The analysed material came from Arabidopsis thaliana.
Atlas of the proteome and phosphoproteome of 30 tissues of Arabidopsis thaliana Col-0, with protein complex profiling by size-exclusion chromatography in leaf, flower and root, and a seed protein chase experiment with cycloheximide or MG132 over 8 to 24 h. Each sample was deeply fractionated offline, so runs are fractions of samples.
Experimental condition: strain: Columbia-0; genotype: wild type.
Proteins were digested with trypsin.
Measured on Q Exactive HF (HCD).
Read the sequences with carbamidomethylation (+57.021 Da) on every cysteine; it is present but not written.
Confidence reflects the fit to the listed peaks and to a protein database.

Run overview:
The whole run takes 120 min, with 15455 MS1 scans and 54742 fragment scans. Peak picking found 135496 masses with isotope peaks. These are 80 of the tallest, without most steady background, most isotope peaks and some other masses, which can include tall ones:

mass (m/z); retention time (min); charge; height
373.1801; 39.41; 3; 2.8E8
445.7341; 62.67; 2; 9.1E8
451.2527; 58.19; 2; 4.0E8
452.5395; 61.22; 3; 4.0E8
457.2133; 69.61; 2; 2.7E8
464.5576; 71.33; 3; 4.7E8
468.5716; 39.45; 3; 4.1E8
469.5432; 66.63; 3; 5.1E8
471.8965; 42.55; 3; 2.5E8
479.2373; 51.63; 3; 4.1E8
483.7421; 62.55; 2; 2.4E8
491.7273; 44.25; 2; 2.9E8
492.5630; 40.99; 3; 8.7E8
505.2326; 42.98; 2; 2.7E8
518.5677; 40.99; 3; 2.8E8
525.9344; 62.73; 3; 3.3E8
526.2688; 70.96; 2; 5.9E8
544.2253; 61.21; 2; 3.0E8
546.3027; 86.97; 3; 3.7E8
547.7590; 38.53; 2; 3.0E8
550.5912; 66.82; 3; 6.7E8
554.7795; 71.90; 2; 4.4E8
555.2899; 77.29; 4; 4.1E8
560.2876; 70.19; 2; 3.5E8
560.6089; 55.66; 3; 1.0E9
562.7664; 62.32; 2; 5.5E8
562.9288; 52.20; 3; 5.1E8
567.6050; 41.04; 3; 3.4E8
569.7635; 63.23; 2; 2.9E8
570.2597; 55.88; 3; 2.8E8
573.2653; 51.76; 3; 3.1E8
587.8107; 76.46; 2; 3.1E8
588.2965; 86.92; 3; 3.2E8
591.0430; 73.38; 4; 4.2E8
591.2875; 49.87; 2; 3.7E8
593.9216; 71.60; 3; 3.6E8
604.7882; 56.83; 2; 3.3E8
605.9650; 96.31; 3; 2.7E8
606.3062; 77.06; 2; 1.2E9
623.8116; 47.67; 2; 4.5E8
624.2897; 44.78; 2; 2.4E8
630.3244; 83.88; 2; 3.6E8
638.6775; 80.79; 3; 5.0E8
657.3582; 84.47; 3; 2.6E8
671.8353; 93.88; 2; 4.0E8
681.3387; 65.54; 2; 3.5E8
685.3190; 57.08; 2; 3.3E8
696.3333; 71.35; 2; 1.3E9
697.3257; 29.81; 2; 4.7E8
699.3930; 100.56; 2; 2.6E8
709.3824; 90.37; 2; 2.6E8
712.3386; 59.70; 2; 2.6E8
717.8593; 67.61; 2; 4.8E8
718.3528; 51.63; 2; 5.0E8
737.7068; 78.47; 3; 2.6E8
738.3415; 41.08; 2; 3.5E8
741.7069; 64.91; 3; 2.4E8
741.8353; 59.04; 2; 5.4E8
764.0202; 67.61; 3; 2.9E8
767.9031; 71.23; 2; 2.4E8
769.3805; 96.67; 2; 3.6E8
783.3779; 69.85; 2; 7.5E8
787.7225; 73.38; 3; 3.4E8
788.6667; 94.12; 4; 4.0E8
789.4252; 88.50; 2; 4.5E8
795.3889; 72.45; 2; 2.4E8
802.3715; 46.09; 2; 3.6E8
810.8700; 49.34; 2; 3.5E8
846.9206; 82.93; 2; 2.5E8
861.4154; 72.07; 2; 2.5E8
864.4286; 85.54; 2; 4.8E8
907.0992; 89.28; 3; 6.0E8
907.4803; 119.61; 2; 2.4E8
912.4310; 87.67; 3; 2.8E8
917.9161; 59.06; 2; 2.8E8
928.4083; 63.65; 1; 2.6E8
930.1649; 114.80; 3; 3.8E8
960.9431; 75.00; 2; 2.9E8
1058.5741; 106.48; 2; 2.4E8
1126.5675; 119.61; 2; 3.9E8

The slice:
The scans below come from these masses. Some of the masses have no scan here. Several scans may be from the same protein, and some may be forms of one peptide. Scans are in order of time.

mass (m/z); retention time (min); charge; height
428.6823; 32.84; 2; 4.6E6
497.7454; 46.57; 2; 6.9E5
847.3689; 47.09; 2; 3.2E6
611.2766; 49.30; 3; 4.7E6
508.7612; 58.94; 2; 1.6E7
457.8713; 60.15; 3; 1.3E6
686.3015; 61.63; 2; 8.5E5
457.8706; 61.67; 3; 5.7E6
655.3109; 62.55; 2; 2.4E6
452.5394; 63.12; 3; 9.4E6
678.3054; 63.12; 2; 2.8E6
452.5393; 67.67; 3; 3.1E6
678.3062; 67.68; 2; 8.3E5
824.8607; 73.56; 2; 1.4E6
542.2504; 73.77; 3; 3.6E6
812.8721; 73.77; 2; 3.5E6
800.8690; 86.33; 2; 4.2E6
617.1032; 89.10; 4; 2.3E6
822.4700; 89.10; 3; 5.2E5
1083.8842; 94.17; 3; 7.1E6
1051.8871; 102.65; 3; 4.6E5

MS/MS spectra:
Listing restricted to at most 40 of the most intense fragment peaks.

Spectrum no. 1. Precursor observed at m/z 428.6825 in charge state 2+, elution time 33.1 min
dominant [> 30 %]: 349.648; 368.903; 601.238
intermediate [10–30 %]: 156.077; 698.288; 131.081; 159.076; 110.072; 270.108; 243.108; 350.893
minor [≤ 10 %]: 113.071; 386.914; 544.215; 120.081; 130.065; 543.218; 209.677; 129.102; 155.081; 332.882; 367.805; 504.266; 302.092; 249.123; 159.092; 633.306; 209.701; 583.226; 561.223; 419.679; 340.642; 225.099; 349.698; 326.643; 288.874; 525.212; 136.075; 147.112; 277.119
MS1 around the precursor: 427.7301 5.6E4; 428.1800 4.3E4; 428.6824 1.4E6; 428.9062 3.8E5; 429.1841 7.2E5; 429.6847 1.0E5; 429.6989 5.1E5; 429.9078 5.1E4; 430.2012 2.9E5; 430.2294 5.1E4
Interpreted peaks:
349.648: y(6)^2
601.238: y(5)
156.077: y(1)
698.288: y(6)
131.081: a(2)
159.076: b(2)
110.072: Imm-H
270.108: int(PGD)
243.108: y(2)
544.215: y(4)
543.218: int(PGDWS)
155.081: int(PG)
159.092: Imm-W
583.226: y(5)-18
419.679: p-18^2
340.642: y(6)-18^2
225.099: y(2)-18
Call: GTPGDWSH [99%]
Protein: Aspartate aminotransferase, cytoplasmic isozyme 1 (ASP2, P46645) (or a close relative)

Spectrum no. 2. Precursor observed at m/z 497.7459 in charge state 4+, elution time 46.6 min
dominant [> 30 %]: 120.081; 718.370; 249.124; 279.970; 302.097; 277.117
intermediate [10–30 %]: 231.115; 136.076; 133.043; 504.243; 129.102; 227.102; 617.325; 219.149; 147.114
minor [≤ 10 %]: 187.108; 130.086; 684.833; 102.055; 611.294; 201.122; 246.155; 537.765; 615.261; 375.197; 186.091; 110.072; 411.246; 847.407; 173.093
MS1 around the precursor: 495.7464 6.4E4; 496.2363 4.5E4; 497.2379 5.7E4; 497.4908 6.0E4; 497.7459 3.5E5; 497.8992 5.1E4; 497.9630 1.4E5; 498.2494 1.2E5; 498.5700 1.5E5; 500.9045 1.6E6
Interpreted peaks: no assignments
Call: no peptide assigned

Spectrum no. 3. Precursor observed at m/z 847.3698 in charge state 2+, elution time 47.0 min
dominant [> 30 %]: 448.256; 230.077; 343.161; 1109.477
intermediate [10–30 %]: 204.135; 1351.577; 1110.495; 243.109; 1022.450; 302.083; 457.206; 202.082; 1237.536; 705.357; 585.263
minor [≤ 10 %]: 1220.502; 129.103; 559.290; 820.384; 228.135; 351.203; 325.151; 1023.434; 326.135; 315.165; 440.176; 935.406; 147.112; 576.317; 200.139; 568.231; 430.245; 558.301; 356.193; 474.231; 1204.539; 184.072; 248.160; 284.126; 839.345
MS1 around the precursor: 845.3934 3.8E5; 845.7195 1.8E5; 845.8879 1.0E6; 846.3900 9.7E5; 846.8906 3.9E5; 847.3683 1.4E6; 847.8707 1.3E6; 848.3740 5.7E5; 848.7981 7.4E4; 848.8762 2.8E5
Interpreted peaks:
448.256: y(4)
230.077: b(2)
343.161: b(3)
1109.477: y(10)
204.135: y(2)
1351.577: y(12)
243.109: int(NQ)
1022.450: y(9)
457.206: b(4)
202.082: a(2)
1237.536: y(11)
705.357: y(6)
585.263: b(5)
1220.502: y(11)-17
129.103: y(1)-18
559.290: y(5)-17
820.384: y(7)
228.135: int(LN)
351.203: y(3)
325.151: b(3)-18
326.135: b(3)-17
315.165: a(3)
440.176: b(4)-17
935.406: y(8)
147.112: y(1)
576.317: y(5)
200.139: int(LN-28)
568.231: b(5)-17
430.245: y(4)-18
356.193: int(LNQ)
Call: NDLNQSSDDEQPFGK [99%]
Protein: UPF0725 protein At3g19520 (At3g19520, Q9LH42)

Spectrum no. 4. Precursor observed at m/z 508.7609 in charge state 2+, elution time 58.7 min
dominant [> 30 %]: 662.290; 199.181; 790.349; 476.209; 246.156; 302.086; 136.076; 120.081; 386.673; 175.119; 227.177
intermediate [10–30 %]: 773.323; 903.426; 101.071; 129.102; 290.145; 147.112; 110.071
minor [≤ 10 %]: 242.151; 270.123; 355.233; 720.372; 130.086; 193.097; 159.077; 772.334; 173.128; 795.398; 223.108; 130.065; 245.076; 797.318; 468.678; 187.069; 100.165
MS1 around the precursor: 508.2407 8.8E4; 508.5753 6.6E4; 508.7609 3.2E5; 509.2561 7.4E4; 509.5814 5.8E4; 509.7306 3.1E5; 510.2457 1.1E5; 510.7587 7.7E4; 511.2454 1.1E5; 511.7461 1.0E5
Interpreted peaks:
662.290: y(5)
199.181: a(2)
790.349: y(6)
476.209: y(4)
386.673: y(6)-18^2
175.119: y(1)
227.177: b(2)
773.323: y(6)-17
903.426: y(7)
101.071: Imm-Q
290.145: y(2)
242.151: int(LQ)
355.233: b(3)
159.077: int(GE-28)
772.334: y(6)-18
245.076: int(ED)
187.069: int(GE)
Call: ILQWGEDR [99%]
Protein: peptidylprolyl isomerase (AT9943_LOCUS5403, A0A7G2E4T5)

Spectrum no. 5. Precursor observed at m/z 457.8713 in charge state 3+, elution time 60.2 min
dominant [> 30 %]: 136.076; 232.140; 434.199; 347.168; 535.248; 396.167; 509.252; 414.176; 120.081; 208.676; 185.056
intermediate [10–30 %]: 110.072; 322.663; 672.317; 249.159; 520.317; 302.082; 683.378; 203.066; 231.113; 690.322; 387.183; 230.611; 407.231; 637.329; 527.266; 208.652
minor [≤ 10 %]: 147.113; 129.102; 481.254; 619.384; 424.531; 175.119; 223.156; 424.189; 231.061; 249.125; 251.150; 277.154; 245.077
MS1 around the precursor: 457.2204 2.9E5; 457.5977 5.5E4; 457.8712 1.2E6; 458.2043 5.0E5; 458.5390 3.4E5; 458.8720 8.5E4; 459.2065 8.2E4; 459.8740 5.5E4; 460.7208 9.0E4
Interpreted peaks:
136.076: Imm-Y
232.140: y(2)
434.199: y(4)
347.168: y(3)
535.248: y(5)
396.167: b(3)-18
509.252: b(4)-18
414.176: b(3)
120.081: Imm-F
185.056: int(SD-18)
110.072: Imm-H
672.317: b(5)-18
249.159: int(IY-28)
203.066: int(SD)
690.322: b(5)
527.266: b(4)
175.119: y(1)
223.156: int(HI-28)
424.189: int(IYM[Oxidation])
249.125: a(2)
251.150: int(HI)
277.154: int(IY)
Call: EFHIYM[Oxidation]TSDGR [99%]
Protein: Aspartate aminotransferase, cytoplasmic isozyme 1 (ASP2, P46645)

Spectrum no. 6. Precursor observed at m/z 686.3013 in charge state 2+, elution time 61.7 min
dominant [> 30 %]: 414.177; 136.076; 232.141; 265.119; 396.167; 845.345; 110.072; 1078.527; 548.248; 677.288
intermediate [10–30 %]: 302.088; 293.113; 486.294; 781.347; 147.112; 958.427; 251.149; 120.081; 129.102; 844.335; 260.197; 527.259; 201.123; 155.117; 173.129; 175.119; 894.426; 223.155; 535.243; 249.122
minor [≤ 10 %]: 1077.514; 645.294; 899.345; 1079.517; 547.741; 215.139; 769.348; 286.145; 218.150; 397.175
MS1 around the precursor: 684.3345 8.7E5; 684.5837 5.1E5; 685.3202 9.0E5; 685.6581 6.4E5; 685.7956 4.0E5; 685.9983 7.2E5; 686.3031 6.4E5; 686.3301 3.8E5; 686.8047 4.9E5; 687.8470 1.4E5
Same neutral mass as scan 5, at another charge. Recurring here: that scan's b(3), b(4), y(1), y(2) and y(5).
Interpreted peaks:
414.177: b(3)
136.076: Imm-Y
232.141: y(2)
396.167: b(3)-18
845.345: y(7)
110.072: Imm-H
548.248: y(9)^2
781.347: y(7)-64
958.427: y(8)
251.149: int(HI)
120.081: Imm-F
527.259: b(4)
175.119: y(1)
894.426: y(8)-64
223.155: int(HI-28)
535.243: y(5)
249.122: a(2)
Call: EFHIYM[Oxidation]TSDGR [99%]
Protein: Aspartate aminotransferase, cytoplasmic isozyme 1 (ASP2, P46645)

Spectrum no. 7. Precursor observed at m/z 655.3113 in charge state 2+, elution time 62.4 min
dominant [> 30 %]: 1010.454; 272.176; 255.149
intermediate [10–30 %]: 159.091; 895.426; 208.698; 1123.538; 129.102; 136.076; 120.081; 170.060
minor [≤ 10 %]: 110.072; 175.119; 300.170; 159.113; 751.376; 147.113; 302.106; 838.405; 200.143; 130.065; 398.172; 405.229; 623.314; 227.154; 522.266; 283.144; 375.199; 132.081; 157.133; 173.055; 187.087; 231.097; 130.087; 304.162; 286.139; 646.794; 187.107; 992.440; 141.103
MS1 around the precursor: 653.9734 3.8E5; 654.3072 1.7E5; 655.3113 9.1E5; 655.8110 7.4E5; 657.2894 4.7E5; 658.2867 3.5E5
Interpreted peaks:
1010.454: y(9)
272.176: a(2)
159.091: Imm-W
895.426: y(8)
1123.538: y(10)
120.081: Imm-F
175.119: y(1)
300.170: b(2)
751.376: y(6)
838.405: y(7)
623.314: y(5)
522.266: y(4)
375.199: y(3)
173.055: int(DG)
304.162: y(2)
286.139: int(IDG)
646.794: p-17^2
992.440: y(9)-18
Call: WIDGSQTFAER [99%]
Protein: Ribonucleoside-diphosphate reductase small chain C (TSO2, Q9LSD0)

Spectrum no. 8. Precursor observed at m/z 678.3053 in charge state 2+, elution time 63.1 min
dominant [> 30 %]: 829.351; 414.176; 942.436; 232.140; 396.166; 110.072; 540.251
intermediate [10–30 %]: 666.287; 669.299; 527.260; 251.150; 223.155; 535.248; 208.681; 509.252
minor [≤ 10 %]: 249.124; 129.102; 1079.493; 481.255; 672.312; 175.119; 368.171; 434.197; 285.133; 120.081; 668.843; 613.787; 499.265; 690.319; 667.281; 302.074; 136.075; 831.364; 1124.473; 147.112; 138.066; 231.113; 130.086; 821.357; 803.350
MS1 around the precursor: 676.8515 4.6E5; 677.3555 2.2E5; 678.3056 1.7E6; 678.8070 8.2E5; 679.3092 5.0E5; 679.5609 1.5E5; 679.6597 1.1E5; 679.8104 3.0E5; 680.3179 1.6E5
Compared with scan 6, the neutral mass is about 15.99 Da lighter. Recurring here: that scan's b(3), b(4), y(1), y(2) and y(5). Shifted by that mass, divided by the ion's charge: that scan's y(7) to 829.351, y(8) to 942.436, y(9)^2 to 540.251.
Interpreted peaks:
829.351: y(7)
414.176: b(3)
942.436: y(8)
232.140: y(2)
396.166: b(3)-18
110.072: Imm-H
540.251: y(9)^2
666.287: y(6)
669.299: p-18^2
527.260: b(4)
251.150: int(HI)
223.155: int(HI-28)
535.248: y(5)
509.252: b(4)-18
249.124: a(2)
1079.493: y(9)
672.312: b(5)-18
175.119: y(1)
434.197: y(4)
285.133: int(FH)
120.081: Imm-F
613.787: y(10)^2
499.265: a(4)
690.319: b(5)
136.075: Imm-Y
1124.473: b(9)
821.357: b(6)
803.350: b(6)-18
Call: EFHIYMTSDGR [99%]
Protein: Aspartate aminotransferase, cytoplasmic isozyme 1 (ASP2, P46645)

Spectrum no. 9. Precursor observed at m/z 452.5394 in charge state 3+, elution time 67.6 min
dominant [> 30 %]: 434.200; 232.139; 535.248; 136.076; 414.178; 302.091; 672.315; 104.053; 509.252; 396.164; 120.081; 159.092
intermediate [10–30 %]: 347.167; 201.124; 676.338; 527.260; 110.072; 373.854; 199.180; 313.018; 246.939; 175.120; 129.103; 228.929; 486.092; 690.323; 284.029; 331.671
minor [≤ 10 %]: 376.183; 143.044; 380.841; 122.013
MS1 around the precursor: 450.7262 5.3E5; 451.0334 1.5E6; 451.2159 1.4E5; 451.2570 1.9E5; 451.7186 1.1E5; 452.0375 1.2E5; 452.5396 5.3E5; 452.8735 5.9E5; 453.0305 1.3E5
The same neutral mass as scan 8, in a different charge state, but 4 min later. Shared peaks include that scan's b(3), b(4), b(5), y(1), y(2), y(4) and y(5).
Interpreted peaks:
434.200: y(4)
232.139: y(2)
535.248: y(5)
136.076: Imm-Y
414.178: b(3)
672.315: b(5)-18
104.053: Imm-M
509.252: b(4)-18
396.164: b(3)-18
120.081: Imm-F
347.167: y(3)
527.260: b(4)
110.072: Imm-H
175.120: y(1)
690.323: b(5)
Call: EFHIYMTSDGR [99%]
Protein: Aspartate aminotransferase, cytoplasmic isozyme 1 (ASP2, P46645)

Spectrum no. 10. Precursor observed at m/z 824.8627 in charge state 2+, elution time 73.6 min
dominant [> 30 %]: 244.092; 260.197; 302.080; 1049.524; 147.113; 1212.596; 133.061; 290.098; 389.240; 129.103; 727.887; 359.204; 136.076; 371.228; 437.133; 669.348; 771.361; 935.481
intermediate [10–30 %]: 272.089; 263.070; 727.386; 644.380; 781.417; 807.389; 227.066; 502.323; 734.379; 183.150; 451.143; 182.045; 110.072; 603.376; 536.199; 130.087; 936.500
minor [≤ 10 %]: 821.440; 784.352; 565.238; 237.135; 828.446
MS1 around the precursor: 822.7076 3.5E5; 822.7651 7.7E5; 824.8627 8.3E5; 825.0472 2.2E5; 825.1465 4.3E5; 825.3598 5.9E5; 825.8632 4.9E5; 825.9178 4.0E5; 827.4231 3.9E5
Interpreted peaks:
260.197: y(2)
1049.524: y(8)
147.113: y(1)
1212.596: y(9)
290.098: b(3)
389.240: y(3)
129.103: y(1)-18
136.076: Imm-Y
371.228: y(3)-18
437.133: b(4)
935.481: y(7)
272.089: b(3)-18
263.070: int(DM[Oxidation])
502.323: y(4)
603.376: y(5)
536.199: b(5)-64
130.087: y(1)-17
821.440: y(6)
Call: SSDM[Oxidation]YNNW[Dioxidation]TIELK [90%]
Protein: Aspartate aminotransferase, cytoplasmic isozyme 1 (ASP2, P46645)

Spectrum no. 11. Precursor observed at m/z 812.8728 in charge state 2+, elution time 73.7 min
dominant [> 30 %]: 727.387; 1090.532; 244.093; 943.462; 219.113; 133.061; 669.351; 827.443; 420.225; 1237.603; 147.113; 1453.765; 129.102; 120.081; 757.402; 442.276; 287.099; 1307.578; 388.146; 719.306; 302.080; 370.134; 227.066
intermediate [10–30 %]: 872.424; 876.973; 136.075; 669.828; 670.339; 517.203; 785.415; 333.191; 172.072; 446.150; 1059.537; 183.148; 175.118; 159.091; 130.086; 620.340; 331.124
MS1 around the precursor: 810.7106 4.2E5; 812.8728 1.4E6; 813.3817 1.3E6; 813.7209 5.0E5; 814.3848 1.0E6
Interpreted peaks:
1090.532: y(9)
943.462: y(8)
219.113: int(FA)
420.225: y(3)
1237.603: y(10)
147.113: y(1)
129.102: y(1)-18
120.081: Imm-F
757.402: y(6)
287.099: b(3)
388.146: b(4)
370.134: b(4)-18
872.424: y(7)
669.828: y(11)^2
517.203: b(5)-18
333.191: y(2)
172.072: b(2)
159.091: Imm-W
130.086: y(1)-17
620.340: y(5)
331.124: int(NDT)
Call: GNDTFFADHTVSWK [99%]
Protein: DEAD-box ATP-dependent RNA helicase 22 (RH22, Q944S1)

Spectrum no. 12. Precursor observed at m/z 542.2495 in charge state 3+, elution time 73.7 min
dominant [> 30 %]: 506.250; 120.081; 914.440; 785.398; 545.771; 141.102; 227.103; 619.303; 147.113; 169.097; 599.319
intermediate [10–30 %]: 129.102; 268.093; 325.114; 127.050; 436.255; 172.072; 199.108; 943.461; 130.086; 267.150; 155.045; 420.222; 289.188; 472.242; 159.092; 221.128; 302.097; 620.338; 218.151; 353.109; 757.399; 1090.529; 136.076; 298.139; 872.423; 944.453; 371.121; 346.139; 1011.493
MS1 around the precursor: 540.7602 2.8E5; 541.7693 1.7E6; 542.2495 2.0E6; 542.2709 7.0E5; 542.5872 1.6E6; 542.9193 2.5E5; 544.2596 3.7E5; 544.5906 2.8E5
Same neutral mass as scan 11, in a different charge state and at about the same time. The peaks in common include scan 11's b(2), y(1), y(3), y(5), y(6), y(7), y(8) and y(9).
Interpreted peaks:
120.081: Imm-F
545.771: y(9)^2
619.303: y(10)^2
147.113: y(1)
129.102: y(1)-18
172.072: b(2)
943.461: y(8)
130.086: y(1)-17
155.045: b(2)-17
420.222: y(3)
159.092: Imm-W
620.338: y(5)
757.399: y(6)
1090.529: y(9)
872.423: y(7)
371.121: b(4)-17
Call: GNDTFFADHTVSWK [99%]
Protein: DEAD-box ATP-dependent RNA helicase 22 (RH22, Q944S1)

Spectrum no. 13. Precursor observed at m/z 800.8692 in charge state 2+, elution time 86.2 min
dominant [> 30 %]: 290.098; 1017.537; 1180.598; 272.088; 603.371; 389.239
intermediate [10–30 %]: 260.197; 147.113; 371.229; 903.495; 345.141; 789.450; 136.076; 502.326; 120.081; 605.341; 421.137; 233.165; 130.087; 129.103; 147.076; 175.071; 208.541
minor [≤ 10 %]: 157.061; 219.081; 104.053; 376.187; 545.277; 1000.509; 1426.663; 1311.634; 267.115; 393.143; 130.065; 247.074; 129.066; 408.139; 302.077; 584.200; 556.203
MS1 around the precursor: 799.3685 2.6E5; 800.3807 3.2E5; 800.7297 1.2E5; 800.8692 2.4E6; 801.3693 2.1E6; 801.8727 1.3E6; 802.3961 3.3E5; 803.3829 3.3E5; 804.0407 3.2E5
Compared with scan 10, this peptide measures about 47.99 Da lighter. Recurring here: scan 10's b(3), y(1), y(2), y(3), y(4) and y(5).
Interpreted peaks:
290.098: b(3)
1017.537: y(8)
1180.598: y(9)
272.088: b(3)-18
603.371: y(5)
389.239: y(3)
260.197: y(2)
147.113: y(1)
371.229: y(3)-18
903.495: y(7)
789.450: y(6)
136.076: Imm-Y
502.326: y(4)
421.137: b(4)
130.087: y(1)-17
129.103: y(1)-18
147.076: a(2)
175.071: b(2)
157.061: b(2)-18
219.081: int(DM-28)
104.053: Imm-M
1000.509: y(8)-17
1426.663: y(11)
1311.634: y(10)
393.143: a(4)
247.074: int(DM)
584.200: b(5)
556.203: a(5)
Call: SSDMYNNWTIELK [99%]
Protein: Aspartate aminotransferase, cytoplasmic isozyme 1 (ASP2, P46645)

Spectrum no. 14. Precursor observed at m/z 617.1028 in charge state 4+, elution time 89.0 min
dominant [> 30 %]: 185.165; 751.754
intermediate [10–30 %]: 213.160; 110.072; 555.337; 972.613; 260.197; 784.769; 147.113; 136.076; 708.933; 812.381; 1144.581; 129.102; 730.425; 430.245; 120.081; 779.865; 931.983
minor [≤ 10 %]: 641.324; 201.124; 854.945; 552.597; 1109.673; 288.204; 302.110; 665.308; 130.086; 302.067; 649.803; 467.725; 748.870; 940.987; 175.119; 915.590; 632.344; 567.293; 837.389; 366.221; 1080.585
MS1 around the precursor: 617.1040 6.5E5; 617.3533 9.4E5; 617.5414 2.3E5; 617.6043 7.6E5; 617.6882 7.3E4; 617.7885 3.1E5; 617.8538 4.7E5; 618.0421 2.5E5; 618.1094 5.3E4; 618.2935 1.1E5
Interpreted peaks:
185.165: a(2)
751.754: y(21)^3
213.160: b(2)
110.072: Imm-H
555.337: y(11)^2
972.613: y(10)
260.197: y(2)
784.769: y(22)^3
147.113: y(1)
136.076: Imm-Y
708.933: y(14)^2
129.102: y(1)-18
201.124: int(SI)
854.945: b(16)^2
1109.673: y(11)
130.086: y(1)-17
915.590: y(9)
Call: LVVRPM[Oxidation]YSSPPIHGASIVATILK [90%]
Protein: Aspartate aminotransferase, cytoplasmic isozyme 1 (ASP2, P46645)

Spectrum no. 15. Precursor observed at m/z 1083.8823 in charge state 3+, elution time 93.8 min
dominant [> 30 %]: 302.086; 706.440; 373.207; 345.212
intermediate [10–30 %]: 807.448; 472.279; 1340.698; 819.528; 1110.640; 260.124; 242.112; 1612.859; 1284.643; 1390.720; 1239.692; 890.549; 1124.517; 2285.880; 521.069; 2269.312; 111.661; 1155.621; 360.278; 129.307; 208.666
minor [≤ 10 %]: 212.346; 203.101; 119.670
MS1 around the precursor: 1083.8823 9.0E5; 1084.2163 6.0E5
Interpreted peaks: no assignments
Call: unidentified

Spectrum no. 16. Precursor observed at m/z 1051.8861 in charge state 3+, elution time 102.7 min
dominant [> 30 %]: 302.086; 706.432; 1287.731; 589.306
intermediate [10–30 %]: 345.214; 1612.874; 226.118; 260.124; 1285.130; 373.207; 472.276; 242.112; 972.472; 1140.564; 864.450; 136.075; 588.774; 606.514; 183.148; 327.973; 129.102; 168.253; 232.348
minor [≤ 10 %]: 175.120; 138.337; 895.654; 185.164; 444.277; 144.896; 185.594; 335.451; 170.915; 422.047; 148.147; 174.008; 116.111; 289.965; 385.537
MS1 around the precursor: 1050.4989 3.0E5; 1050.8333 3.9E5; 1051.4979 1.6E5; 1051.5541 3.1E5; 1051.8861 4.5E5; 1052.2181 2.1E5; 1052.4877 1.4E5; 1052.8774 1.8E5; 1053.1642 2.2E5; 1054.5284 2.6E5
Interpreted peaks: no assignments
Call: unassigned

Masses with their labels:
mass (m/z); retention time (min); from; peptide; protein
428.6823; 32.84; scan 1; GTPGDWSH; ASP2 (or a close relative)
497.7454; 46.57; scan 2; not assigned; -
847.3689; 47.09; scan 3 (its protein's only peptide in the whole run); NDLNQSSDDEQPFGK; At3g19520 (rests on one peptide)
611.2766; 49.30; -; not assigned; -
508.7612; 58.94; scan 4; ILQWGEDR; peptidylprolyl isomerase (A0A7G2E4T5)
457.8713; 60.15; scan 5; EFHIYM[Oxidation]TSDGR; ASP2
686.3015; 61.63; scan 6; EFHIYM[Oxidation]TSDGR; ASP2
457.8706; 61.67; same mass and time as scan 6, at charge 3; EFHIYM[Oxidation]TSDGR; ASP2
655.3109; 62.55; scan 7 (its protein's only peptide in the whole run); WIDGSQTFAER; TSO2 (rests on one peptide)
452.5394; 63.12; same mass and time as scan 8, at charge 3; EFHIYMTSDGR; ASP2
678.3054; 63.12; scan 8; EFHIYMTSDGR; ASP2
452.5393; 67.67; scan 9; EFHIYMTSDGR; ASP2
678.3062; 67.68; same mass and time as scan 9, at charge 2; EFHIYMTSDGR; ASP2
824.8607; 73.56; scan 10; SSDM[Oxidation]YNNW[Dioxidation]TIELK; ASP2
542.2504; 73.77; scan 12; GNDTFFADHTVSWK; RH22
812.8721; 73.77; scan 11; GNDTFFADHTVSWK; RH22
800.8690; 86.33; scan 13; SSDMYNNWTIELK; ASP2
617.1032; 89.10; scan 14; LVVRPM[Oxidation]YSSPPIHGASIVATILK; ASP2
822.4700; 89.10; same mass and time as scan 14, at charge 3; LVVRPM[Oxidation]YSSPPIHGASIVATILK; ASP2
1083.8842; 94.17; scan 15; not assigned; -
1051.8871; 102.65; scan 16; not assigned; -

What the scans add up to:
- Scans 1, 5, 6, 8, 9, 10, 13 and 14: 4 peptides of Aspartate aminotransferase, cytoplasmic isozyme 1 (ASP2, P46645). These scans cover residues 282-317, 338-345 and 369-379 of its 405 residues. 1 of the peptides could also come from a close relative.